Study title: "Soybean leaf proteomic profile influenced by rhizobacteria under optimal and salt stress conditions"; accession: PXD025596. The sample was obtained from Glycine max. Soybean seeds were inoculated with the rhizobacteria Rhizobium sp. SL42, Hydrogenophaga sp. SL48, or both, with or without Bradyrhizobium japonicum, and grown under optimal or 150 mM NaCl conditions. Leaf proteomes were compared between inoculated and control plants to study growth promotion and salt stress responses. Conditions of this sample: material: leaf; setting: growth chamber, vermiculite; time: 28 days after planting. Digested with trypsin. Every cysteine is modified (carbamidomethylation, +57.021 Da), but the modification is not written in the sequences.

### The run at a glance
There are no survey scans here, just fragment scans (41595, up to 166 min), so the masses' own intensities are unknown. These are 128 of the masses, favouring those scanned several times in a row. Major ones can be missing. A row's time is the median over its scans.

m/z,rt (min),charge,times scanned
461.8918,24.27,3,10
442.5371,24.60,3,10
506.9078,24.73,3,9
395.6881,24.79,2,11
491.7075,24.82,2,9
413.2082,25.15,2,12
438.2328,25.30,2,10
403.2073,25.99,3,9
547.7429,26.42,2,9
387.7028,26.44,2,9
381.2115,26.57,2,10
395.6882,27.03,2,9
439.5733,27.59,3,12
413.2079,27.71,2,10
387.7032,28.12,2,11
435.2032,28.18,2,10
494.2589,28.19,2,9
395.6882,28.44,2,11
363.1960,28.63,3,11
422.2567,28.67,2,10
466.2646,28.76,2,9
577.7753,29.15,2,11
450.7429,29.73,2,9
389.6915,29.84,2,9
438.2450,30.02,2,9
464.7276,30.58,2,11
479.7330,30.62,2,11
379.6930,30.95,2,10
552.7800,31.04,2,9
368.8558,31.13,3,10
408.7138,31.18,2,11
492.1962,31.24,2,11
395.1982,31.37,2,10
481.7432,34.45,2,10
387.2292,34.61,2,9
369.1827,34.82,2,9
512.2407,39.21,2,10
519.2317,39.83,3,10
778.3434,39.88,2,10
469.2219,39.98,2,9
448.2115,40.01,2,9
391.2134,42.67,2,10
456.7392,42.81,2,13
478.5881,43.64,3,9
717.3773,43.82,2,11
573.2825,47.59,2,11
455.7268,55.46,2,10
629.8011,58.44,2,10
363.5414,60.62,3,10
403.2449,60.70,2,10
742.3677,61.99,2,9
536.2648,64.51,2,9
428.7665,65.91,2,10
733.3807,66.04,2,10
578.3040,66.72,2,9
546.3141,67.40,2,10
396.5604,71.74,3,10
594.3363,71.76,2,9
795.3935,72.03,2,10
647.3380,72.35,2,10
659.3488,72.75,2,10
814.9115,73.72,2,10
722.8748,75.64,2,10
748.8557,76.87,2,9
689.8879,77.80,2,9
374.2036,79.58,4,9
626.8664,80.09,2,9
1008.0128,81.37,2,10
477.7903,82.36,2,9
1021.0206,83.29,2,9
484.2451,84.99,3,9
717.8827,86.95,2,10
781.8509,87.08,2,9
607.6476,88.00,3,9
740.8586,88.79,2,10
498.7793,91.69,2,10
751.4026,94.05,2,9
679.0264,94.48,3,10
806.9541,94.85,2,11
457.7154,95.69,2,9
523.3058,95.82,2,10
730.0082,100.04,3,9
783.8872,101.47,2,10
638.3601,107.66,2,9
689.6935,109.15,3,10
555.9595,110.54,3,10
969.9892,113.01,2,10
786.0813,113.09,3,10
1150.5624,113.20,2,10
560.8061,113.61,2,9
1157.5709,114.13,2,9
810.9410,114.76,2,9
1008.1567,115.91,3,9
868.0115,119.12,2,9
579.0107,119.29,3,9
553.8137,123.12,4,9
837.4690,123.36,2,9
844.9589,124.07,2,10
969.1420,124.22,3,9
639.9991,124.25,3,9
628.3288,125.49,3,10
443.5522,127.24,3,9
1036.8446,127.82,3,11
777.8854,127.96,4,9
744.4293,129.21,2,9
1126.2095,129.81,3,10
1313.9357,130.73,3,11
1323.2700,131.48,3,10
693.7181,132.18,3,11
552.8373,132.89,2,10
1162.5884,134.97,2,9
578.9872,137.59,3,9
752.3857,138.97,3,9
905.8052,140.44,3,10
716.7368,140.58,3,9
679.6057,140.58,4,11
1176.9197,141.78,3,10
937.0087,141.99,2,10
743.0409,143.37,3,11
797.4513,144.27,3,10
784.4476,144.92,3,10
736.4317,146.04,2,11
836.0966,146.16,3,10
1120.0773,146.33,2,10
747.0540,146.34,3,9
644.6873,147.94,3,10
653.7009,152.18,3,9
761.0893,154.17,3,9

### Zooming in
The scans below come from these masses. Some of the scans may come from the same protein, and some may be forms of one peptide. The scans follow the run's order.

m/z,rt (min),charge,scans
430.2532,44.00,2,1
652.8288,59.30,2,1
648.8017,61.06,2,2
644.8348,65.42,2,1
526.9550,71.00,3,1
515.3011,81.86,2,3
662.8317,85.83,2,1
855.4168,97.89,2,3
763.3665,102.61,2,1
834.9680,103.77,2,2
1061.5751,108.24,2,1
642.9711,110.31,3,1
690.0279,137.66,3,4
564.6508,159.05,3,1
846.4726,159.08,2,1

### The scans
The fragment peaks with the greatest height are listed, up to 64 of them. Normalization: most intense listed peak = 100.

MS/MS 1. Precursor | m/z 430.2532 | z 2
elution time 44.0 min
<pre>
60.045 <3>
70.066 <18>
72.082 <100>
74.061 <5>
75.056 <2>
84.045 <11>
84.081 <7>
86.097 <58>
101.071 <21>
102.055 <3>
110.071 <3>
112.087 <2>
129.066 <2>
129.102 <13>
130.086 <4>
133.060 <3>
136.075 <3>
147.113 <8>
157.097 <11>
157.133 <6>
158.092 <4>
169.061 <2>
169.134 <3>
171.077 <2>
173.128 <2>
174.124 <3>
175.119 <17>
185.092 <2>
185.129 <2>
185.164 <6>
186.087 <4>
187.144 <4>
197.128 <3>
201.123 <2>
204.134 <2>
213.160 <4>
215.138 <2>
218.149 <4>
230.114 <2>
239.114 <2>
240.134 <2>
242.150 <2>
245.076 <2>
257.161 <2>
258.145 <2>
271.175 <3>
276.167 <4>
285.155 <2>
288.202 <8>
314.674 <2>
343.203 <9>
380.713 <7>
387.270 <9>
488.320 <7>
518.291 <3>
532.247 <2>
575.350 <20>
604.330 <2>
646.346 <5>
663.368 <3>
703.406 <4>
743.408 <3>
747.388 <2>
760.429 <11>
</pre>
Best match: VGQSTVLR
Estimated probability: 99%
Fragment assignments: 72.082 -> imm(V); 86.097 -> imm(L/I); 101.071 -> imm(Q); 575.350 -> y5; 175.119 -> y1; 129.102 -> a2; 157.097 -> b2; 760.429 -> y7; 84.045 -> imm(Q-NH3); 387.270 -> y3; 343.203 -> y6-H2O(2+); 288.202 -> y2; 488.320 -> y4; 185.164 -> internal VL-CO; 74.061 -> imm(T); 158.092 -> y1-NH3; 703.406 -> y6; 213.160 -> internal VL; 186.087 -> internal GQ; 271.175 -> y2-NH3; 743.408 -> y7-NH3; 60.045 -> imm(S); 257.161 -> a3; 173.128 -> internal TV-CO; 201.123 -> internal TV; 112.087 -> imm(R-NH3); 285.155 -> b3

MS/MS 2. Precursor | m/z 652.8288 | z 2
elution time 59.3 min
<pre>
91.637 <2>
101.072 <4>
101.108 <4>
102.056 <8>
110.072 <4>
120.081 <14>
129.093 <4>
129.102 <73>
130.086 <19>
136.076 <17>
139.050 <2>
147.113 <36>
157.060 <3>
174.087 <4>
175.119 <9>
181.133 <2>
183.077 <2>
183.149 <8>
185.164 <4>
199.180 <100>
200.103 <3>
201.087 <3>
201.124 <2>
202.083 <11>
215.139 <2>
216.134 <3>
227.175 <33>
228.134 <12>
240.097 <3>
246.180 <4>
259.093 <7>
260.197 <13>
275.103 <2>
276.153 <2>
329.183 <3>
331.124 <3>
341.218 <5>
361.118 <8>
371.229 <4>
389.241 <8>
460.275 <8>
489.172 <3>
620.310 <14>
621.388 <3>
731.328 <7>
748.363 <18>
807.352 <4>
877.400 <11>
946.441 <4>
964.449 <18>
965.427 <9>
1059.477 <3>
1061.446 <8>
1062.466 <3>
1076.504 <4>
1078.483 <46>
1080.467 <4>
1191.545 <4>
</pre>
Best match: ILNSEQCAELK
Estimated probability: 99%
Fragment assignments: 199.180 -> a2; 129.102 -> y1-H2O; 1078.483 -> y9; 147.113 -> y1; 227.175 -> b2; 130.086 -> y1-NH3; 964.449 -> y8; 748.363 -> y6; 620.310 -> y5; 260.197 -> y2; 228.134 -> internal LN; 202.083 -> internal NS; 877.400 -> y7; 389.241 -> y3; 361.118 -> internal CAE; 1061.446 -> y9-NH3; 102.056 -> imm(E); 460.275 -> y4; 731.328 -> y6-NH3; 341.218 -> b3; 101.108 -> imm(K); 101.072 -> imm(Q); 174.087 -> internal NS-CO; 1191.545 -> y10; 946.441 -> y8-H2O; 371.229 -> y3-H2O; 201.087 -> internal AE; 489.172 -> internal EQCA; 331.124 -> internal NSE; 183.077 -> internal AE-H2O

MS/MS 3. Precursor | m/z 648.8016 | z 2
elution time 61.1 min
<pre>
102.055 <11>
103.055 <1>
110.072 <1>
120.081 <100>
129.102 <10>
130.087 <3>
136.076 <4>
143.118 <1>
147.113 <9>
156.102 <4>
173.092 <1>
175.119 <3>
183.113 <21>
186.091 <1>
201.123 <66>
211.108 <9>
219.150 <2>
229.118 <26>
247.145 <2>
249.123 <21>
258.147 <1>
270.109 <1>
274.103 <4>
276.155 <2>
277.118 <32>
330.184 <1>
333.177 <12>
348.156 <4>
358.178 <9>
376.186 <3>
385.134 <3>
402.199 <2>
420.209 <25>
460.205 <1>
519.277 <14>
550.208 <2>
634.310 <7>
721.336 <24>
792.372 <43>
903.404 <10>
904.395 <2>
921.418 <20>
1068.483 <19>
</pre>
Best match: EVFEASDVSGEK
Estimated probability: 99%
Fragment assignments: 120.081 -> imm(F); 201.123 -> a2; 792.372 -> y8; 277.118 -> internal FE; 229.118 -> b2; 420.209 -> y4; 721.336 -> y7; 249.123 -> internal FE-CO; 921.418 -> y9; 1068.483 -> y10; 519.277 -> y5; 333.177 -> y3; 102.055 -> a1; 129.102 -> y1-H2O; 903.404 -> y9-H2O; 147.113 -> y1; 211.108 -> b2-H2O; 358.178 -> b3-H2O; 634.310 -> y6; 274.103 -> internal ASD; 348.156 -> internal FEA; 376.186 -> b3; 130.087 -> y1-NH3; 402.199 -> y4-H2O; 904.395 -> y9-NH3; 219.150 -> internal VF-CO; 247.145 -> internal VF; 276.155 -> y2; 258.147 -> y2-H2O

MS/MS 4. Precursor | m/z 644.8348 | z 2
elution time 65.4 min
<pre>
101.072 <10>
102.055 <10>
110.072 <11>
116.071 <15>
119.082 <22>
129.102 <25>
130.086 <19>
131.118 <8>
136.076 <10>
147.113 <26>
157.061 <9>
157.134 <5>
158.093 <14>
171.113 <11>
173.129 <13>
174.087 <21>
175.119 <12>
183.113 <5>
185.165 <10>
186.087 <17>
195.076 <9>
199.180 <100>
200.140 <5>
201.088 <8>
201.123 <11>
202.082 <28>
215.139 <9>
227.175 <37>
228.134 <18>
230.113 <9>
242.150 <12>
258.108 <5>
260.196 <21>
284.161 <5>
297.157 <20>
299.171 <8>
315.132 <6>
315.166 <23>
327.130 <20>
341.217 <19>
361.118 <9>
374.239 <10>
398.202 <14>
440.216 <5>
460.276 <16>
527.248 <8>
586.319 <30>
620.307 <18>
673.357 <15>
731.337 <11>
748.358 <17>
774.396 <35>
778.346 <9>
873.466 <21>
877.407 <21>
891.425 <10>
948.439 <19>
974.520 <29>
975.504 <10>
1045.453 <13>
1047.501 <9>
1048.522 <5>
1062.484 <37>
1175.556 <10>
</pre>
Best match: ILNAEQCAELK
Estimated probability: 99%
Fragment assignments: 199.180 -> a2; 1062.484 -> y9; 227.175 -> b2; 147.113 -> y1; 129.102 -> y1-H2O; 877.407 -> y7; 260.196 -> y2; 948.439 -> y8; 130.086 -> y1-NH3; 341.217 -> b3; 620.307 -> y5; 748.358 -> y6; 460.276 -> y4; 1045.453 -> y9-NH3; 731.337 -> y6-NH3; 102.055 -> imm(E); 101.072 -> imm(Q); 361.118 -> internal CAE; 299.171 -> internal LNA; 315.132 -> internal NAE

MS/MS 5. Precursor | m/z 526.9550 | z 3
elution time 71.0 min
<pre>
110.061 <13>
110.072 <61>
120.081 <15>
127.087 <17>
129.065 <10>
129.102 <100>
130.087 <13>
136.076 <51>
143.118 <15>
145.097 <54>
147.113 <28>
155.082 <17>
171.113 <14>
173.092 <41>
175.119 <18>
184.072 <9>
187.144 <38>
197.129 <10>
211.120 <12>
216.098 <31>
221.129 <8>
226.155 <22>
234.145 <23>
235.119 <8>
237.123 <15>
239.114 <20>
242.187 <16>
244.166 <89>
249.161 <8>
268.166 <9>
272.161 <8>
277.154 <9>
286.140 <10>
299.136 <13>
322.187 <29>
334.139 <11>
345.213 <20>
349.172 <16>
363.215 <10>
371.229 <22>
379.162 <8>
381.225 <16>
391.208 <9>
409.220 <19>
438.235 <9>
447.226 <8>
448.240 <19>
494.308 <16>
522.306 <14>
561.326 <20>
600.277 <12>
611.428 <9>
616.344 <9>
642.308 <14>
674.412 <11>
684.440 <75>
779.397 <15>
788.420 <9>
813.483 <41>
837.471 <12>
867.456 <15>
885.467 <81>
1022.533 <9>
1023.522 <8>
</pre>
Best match: ATLGLTHPSNIETPK
Estimated probability: 99%
Fragment assignments: 129.102 -> y1-H2O; 244.166 -> y2; 885.467 -> y8; 110.072 -> imm(H); 145.097 -> a2; 173.092 -> b2; 147.113 -> y1; 226.155 -> y2-H2O; 345.213 -> y3; 409.220 -> internal GLTH; 155.082 -> b2-H2O; 867.456 -> y8-H2O; 642.308 -> internal PSNIET; 299.136 -> internal PSN; 130.087 -> y1-NH3; 1022.533 -> y9; 268.166 -> b3-H2O; 788.420 -> y7; 272.161 -> internal TLG

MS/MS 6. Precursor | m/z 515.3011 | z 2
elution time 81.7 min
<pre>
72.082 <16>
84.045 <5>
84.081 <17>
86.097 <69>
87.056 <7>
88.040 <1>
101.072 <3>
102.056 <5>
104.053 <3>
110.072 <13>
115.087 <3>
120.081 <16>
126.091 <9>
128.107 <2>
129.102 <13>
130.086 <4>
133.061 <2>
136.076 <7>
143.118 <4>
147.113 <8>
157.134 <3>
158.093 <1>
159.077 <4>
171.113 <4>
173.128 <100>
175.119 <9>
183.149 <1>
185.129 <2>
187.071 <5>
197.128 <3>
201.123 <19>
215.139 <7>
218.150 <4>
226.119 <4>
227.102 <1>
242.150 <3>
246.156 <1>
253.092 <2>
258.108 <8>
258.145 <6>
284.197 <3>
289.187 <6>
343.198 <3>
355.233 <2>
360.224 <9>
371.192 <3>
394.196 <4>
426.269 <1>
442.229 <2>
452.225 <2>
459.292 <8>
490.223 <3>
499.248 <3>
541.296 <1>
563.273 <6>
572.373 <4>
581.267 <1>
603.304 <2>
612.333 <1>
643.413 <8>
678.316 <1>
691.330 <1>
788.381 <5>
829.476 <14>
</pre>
Best match: SLGEAIVAAAK
Estimated probability: 99%
Fragment assignments: 173.128 -> a2; 86.097 -> imm(L/I); 201.123 -> b2; 84.081 -> imm(K-NH3); 72.082 -> imm(V); 829.476 -> y9; 129.102 -> y1-H2O; 360.224 -> y4; 459.292 -> y5; 147.113 -> y1; 643.413 -> y7; 258.108 -> internal GEA; 289.187 -> y3; 258.145 -> b3; 102.056 -> imm(E); 187.071 -> internal GE; 84.045 -> imm(E-H2O); 171.113 -> internal LG; 218.150 -> y2; 143.118 -> internal LG-CO; 130.086 -> y1-NH3; 572.373 -> y6; 159.077 -> internal GE-CO; 371.192 -> internal LGEA; 242.150 -> internal VAA; 343.198 -> y4-NH3; 284.197 -> internal AIV; 157.134 -> internal AI-CO; 355.233 -> internal AIVA; 185.129 -> internal AI

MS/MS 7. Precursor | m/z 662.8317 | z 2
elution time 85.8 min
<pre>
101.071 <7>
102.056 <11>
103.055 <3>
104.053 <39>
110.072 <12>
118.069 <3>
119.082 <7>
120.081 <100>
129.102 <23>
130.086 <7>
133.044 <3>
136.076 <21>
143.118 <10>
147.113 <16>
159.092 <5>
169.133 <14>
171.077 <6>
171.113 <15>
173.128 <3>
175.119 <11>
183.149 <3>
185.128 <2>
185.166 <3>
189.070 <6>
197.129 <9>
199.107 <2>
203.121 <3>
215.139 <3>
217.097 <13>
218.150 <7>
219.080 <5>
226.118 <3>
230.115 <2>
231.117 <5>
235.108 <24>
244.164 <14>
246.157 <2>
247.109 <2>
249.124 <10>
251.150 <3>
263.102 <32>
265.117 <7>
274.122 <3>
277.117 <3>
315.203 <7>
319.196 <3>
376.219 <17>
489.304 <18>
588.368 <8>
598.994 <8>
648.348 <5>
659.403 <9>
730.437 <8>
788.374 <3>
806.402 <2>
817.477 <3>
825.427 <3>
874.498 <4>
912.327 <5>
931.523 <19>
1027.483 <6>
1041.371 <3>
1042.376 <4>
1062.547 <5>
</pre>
Best match: FDMGGSAAVLGTAK
Estimated probability: 99%
Fragment assignments: 120.081 -> imm(F); 104.053 -> imm(M); 263.102 -> b2; 235.108 -> a2; 129.102 -> y1-H2O; 931.523 -> y11; 489.304 -> y5; 376.219 -> y4; 147.113 -> y1; 171.113 -> internal AV; 143.118 -> internal AV-CO; 659.403 -> y7; 730.437 -> y8; 588.368 -> y6; 218.150 -> y2; 130.086 -> y1-NH3; 189.070 -> internal MG; 1062.547 -> y12; 874.498 -> y10; 319.196 -> y3; 817.477 -> y9; 230.115 -> internal SAA

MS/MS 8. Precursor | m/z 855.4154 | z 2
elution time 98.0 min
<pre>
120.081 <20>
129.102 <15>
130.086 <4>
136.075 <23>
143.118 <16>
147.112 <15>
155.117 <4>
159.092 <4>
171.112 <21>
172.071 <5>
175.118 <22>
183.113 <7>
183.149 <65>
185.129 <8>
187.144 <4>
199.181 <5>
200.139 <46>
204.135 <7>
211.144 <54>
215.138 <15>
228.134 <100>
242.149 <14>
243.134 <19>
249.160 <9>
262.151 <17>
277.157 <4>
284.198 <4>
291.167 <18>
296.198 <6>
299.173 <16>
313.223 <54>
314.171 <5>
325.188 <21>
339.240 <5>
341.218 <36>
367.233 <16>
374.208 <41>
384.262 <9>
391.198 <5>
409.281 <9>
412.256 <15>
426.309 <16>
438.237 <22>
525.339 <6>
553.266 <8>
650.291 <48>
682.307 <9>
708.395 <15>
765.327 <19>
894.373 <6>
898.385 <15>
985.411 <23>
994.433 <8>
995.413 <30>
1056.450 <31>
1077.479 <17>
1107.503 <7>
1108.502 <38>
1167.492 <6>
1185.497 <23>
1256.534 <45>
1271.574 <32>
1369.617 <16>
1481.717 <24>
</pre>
Best match: LGGLLAEASSEEDFSGK
Estimated probability: 99%
Fragment assignments: 228.134 -> b3; 313.223 -> a4; 200.139 -> a3; 1256.534 -> y12; 341.218 -> b4; 1056.450 -> y10; 985.411 -> y9; 1185.497 -> y11; 438.237 -> y4; 171.112 -> b2; 120.081 -> imm(F); 291.167 -> y3; 1369.617 -> y13; 143.118 -> a2; 898.385 -> y8; 147.112 -> y1; 129.102 -> y1-H2O; 682.307 -> y6; 553.266 -> y5; 204.135 -> y2; 525.339 -> b6; 1167.492 -> y11-H2O; 314.171 -> internal LAE; 284.198 -> internal GLL; 130.086 -> y1-NH3
Further peaks fit a co-eluting peptide: NLPIYITENGMAESR/2 at m/z 854.42, with 175.118 -> y1; 262.151 -> y2; 325.188 -> b3; 391.198 -> y3; 650.291 -> y6; 994.433 -> y9

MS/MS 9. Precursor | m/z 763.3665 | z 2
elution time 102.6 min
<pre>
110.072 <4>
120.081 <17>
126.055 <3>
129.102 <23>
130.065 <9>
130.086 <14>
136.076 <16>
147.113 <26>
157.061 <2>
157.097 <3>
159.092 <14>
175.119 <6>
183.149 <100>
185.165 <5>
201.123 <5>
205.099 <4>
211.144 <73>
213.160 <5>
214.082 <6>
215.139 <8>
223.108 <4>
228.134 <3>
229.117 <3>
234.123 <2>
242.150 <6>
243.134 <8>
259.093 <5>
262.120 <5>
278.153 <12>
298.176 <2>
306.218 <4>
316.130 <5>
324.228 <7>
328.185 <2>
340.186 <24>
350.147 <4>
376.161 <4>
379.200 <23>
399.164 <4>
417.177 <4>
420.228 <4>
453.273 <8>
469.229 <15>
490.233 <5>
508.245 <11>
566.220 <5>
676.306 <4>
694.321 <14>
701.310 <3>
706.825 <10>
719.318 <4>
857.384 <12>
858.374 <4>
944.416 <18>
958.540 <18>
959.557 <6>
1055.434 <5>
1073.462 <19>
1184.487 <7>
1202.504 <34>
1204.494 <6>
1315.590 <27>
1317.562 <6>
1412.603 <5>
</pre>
Best match: LPLEESYWETMK
Estimated probability: 99%
Fragment assignments: 183.149 -> a2; 211.144 -> b2; 1202.504 -> y9; 1315.590 -> y10; 147.113 -> y1; 340.186 -> internal PLE; 379.200 -> y3; 129.102 -> y1-H2O; 1073.462 -> y8; 944.416 -> y7; 136.076 -> imm(Y); 469.229 -> internal PLEE; 159.092 -> imm(W); 130.086 -> y1-NH3; 694.321 -> y5; 278.153 -> y2; 857.384 -> y6; 508.245 -> y4; 706.825 -> y11(2+); 215.139 -> internal LE-CO; 243.134 -> internal LE; 453.273 -> b4; 1184.487 -> y9-H2O; 324.228 -> b3; 316.130 -> internal WE; 259.093 -> internal EE; 490.233 -> y4-H2O; 417.177 -> internal WET; 350.147 -> internal YW; 306.218 -> b3-H2O; 676.306 -> y5-H2O; 399.164 -> internal WET-H2O

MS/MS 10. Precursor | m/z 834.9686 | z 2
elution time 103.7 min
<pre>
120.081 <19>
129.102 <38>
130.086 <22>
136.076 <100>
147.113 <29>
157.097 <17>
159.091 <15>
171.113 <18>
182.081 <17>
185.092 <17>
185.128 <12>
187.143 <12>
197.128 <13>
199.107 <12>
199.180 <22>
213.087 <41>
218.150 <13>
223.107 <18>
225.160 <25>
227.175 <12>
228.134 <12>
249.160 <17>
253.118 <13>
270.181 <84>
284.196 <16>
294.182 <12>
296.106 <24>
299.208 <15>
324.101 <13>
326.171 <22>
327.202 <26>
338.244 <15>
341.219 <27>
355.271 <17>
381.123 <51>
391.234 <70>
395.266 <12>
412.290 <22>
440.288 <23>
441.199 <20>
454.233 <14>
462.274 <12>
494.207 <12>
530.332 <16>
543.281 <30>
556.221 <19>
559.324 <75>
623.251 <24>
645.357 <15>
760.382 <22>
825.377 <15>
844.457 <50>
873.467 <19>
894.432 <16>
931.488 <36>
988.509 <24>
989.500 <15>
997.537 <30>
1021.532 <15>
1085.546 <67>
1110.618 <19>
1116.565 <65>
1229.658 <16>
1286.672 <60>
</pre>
Best match: VGLIGLGQSPSTPAPFK
Estimated probability: 99%
Fragment assignments: 270.181 -> b3; 559.324 -> y5; 391.234 -> y3; 1116.565 -> y11; 1286.672 -> y13; 844.457 -> y8; 129.102 -> a2; 931.488 -> y9; 147.113 -> y1; 341.219 -> internal GLIG; 440.288 -> b5; 412.290 -> a5; 130.086 -> y1-NH3; 120.081 -> imm(F); 1110.618 -> b12; 157.097 -> b2; 284.196 -> internal GLI; 1229.658 -> y12; 454.233 -> internal PSTPA; 462.274 -> y4; 228.134 -> internal GLG; 294.182 -> y2

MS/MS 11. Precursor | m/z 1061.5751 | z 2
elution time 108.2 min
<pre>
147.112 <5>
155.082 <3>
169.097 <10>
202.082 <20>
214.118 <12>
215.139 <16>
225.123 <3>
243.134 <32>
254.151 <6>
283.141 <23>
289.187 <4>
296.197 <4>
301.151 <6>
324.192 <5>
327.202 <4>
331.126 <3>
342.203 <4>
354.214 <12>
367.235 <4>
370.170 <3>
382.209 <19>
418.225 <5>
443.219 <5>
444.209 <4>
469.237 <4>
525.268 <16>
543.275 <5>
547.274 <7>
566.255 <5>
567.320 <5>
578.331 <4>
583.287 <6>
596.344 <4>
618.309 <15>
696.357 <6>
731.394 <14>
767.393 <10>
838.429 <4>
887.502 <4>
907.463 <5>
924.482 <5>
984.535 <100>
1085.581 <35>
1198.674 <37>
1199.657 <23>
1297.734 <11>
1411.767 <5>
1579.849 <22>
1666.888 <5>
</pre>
Best match: ELVNSPANVLTPGVLAEEAAK
Estimated probability: 99%
Fragment assignments: 984.535 -> y10; 1198.674 -> y12; 1085.581 -> y11; 243.134 -> b2; 283.141 -> internal PAN; 1579.849 -> y16; 202.082 -> internal NS; 382.209 -> internal PANV; 215.139 -> a2; 525.268 -> b5-H2O; 618.309 -> y6; 731.394 -> y7; 214.118 -> internal VN; 1297.734 -> y13; 169.097 -> internal PA; 547.274 -> y5; 254.151 -> internal PGV; 301.151 -> internal VNS; 1411.767 -> y14; 418.225 -> y4; 147.112 -> y1; 907.463 -> b9-NH3; 324.192 -> b3-H2O; 543.275 -> b5; 924.482 -> b9; 1666.888 -> y17; 596.344 -> internal PANVLT; 289.187 -> y3; 367.235 -> internal PGVL; 327.202 -> internal LVN; 342.203 -> b3; 370.170 -> internal NSPA; 225.123 -> b2-H2O; 155.082 -> internal PG

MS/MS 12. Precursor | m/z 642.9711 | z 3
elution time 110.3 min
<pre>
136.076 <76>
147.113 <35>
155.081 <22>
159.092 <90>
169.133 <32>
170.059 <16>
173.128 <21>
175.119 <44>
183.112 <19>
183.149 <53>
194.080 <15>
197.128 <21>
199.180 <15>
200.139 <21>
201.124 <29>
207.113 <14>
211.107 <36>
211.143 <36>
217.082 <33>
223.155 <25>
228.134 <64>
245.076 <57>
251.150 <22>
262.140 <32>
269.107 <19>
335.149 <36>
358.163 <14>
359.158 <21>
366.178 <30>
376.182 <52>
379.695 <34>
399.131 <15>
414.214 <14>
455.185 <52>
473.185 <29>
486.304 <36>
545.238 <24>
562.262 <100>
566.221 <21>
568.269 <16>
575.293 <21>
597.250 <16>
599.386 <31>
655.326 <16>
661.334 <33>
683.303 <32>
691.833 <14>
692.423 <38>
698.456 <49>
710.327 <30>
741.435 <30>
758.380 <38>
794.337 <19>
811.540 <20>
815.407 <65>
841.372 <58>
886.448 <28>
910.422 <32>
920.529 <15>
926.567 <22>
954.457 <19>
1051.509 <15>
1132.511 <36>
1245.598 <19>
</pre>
Best match: VQWMHIDMAGPVWNDK
Estimated probability: 99%
Fragment assignments: 562.262 -> y4; 159.092 -> imm(W); 815.407 -> y7; 228.134 -> b2; 376.182 -> y3; 455.185 -> internal WMH; 758.380 -> y6; 211.107 -> b2-NH3; 1132.511 -> y10; 147.113 -> y1; 379.695 -> y6(2+); 661.334 -> y5; 169.133 -> internal PV-CO; 262.140 -> y2; 910.422 -> b7; 366.178 -> internal HID; 886.448 -> y8; 223.155 -> internal HI-CO; 545.238 -> y4-NH3; 155.081 -> internal GP; 251.150 -> internal HI; 359.158 -> y3-NH3; 200.139 -> a2; 197.128 -> internal PV; 1245.598 -> y11; 269.107 -> internal MH; 568.269 -> internal WMHI; 691.833 -> y12(2+); 414.214 -> b3
Further peaks fit a co-eluting peptide: DELDIVIPTIR/2 at m/z 642.36, with 175.119 -> y1; 245.076 -> b2; 358.163 -> b3; 473.185 -> b4; 486.304 -> y4; 599.386 -> y5; 698.456 -> y6; 811.540 -> y7; 926.567 -> y8

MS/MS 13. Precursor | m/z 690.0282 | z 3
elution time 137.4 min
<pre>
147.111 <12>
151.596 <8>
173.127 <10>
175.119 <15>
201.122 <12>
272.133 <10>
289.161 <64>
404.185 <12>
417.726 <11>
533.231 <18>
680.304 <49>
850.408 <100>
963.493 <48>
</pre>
Best match: LSTAYAIASGAVLGLFEDNR
Estimated probability: 90%
Fragment assignments: 850.408 -> y7; 289.161 -> y2; 680.304 -> y5; 963.493 -> y8; 533.231 -> y4; 175.119 -> y1; 404.185 -> y3; 201.122 -> b2; 173.127 -> a2; 272.133 -> y2-NH3

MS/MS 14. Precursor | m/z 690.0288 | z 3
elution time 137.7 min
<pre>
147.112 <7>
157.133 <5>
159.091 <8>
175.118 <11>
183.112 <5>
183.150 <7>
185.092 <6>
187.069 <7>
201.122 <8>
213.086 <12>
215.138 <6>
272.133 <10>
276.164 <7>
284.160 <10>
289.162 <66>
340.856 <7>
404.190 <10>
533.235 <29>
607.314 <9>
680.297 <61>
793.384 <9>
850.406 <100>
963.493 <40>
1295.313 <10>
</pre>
The same precursor as scan 13 and at about the same time. The peaks in common include scan 13's b2, y1, y2, y3, y4, y5, y7 and y8.
Best match: LSTAYAIASGAVLGLFEDNR
Estimated probability: 99%
Fragment assignments: 850.406 -> y7; 289.162 -> y2; 680.297 -> y5; 963.493 -> y8; 533.235 -> y4; 175.118 -> y1; 284.160 -> b3-H2O; 404.190 -> y3; 272.133 -> y2-NH3; 793.384 -> y6; 607.314 -> b6; 201.122 -> b2; 183.112 -> b2-H2O

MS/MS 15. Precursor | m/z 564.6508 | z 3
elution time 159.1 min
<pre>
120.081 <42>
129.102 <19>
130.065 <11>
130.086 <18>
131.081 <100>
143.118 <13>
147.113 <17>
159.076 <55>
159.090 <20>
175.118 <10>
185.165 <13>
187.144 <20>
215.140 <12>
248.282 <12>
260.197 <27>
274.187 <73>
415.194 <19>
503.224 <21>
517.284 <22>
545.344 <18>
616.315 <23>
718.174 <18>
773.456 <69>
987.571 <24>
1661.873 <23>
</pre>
Best match: SATGFGIATLVEWVLK
Estimated probability: 90%
Fragment assignments: 131.081 -> a2; 773.456 -> y6; 159.076 -> b2; 120.081 -> imm(F); 260.197 -> y2; 616.315 -> b7-H2O; 503.224 -> b6-H2O; 159.090 -> imm(W); 187.144 -> internal TL-CO; 129.102 -> y1-H2O; 415.194 -> internal VEW; 545.344 -> y4; 130.086 -> y1-NH3; 147.113 -> y1; 215.140 -> internal TL

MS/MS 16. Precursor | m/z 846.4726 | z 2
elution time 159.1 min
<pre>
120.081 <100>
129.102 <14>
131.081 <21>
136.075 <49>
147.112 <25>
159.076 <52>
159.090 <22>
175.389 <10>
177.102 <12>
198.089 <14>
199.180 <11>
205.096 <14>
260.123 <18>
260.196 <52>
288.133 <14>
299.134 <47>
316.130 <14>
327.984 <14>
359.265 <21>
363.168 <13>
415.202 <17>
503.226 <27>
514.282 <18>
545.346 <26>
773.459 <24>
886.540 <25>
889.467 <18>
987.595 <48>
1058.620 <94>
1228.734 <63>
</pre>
The same neutral mass as scan 15, at another charge and at about the same time. The peaks in common include that scan's b2, y1, y2, y4 and y6.
Best match: SATGFGIATLVEWVLK
Estimated probability: 99%
Fragment assignments: 120.081 -> imm(F); 1058.620 -> y9; 1228.734 -> y11; 159.076 -> b2; 260.196 -> y2; 987.595 -> y8; 299.134 -> b4-H2O; 503.226 -> b6-H2O; 545.346 -> y4; 147.112 -> y1; 886.540 -> y7; 773.459 -> y6; 159.090 -> imm(W); 131.081 -> a2; 359.265 -> y3; 260.123 -> b3; 205.096 -> internal GF; 316.130 -> internal EW; 288.133 -> internal EW-CO; 129.102 -> y1-H2O; 363.168 -> internal TGFG; 177.102 -> internal GF-CO

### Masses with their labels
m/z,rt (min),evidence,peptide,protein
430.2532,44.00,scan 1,VGQSTVLR,Cytosol aminopeptidase domain-containing protein (I1JGP8)
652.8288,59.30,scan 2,ILNSEQCAELK,Cytosol aminopeptidase domain-containing protein (I1JGP8)
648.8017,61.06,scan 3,EVFEASDVSGEK,Cytosol aminopeptidase domain-containing protein (I1JGP8)
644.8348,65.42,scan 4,ILNAEQCAELK,a variant or close relative of Cytosol aminopeptidase domain-containing protein (I1JGP8)
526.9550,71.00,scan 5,ATLGLTHPSNIETPK,Cytosol aminopeptidase domain-containing protein (I1JGP8)
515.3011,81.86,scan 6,SLGEAIVAAAK,Cytosol aminopeptidase domain-containing protein (I1JGP8)
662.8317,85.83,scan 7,FDMGGSAAVLGTAK,Cytosol aminopeptidase domain-containing protein (I1JGP8)
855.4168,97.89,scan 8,LGGLLAEASSEEDFSGK,Cytosol aminopeptidase domain-containing protein (I1JGP8)
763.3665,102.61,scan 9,LPLEESYWETMK,Cytosol aminopeptidase domain-containing protein (I1JGP8)
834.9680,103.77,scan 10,VGLIGLGQSPSTPAPFK,Cytosol aminopeptidase domain-containing protein (I1JGP8)
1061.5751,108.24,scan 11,ELVNSPANVLTPGVLAEEAAK,Cytosol aminopeptidase domain-containing protein (I1JGP8)
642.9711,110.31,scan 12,VQWMHIDMAGPVWNDK,Cytosol aminopeptidase domain-containing protein (I1JGP8)
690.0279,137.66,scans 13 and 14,LSTAYAIASGAVLGLFEDNR,Cytosol aminopeptidase domain-containing protein (I1JGP8)
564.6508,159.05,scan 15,SATGFGIATLVEWVLK,Cytosol aminopeptidase domain-containing protein (I1JGP8)
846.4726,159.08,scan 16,SATGFGIATLVEWVLK,Cytosol aminopeptidase domain-containing protein (I1JGP8)

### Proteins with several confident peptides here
- Scans 1, 2, 3, 4, 5, 6, 7, 8, 9, 10, 11, 12, 13, 14, 15 and 16: 14 peptides of Cytosol aminopeptidase domain-containing protein (LOC100787686, I1JGP8) or of its close relatives.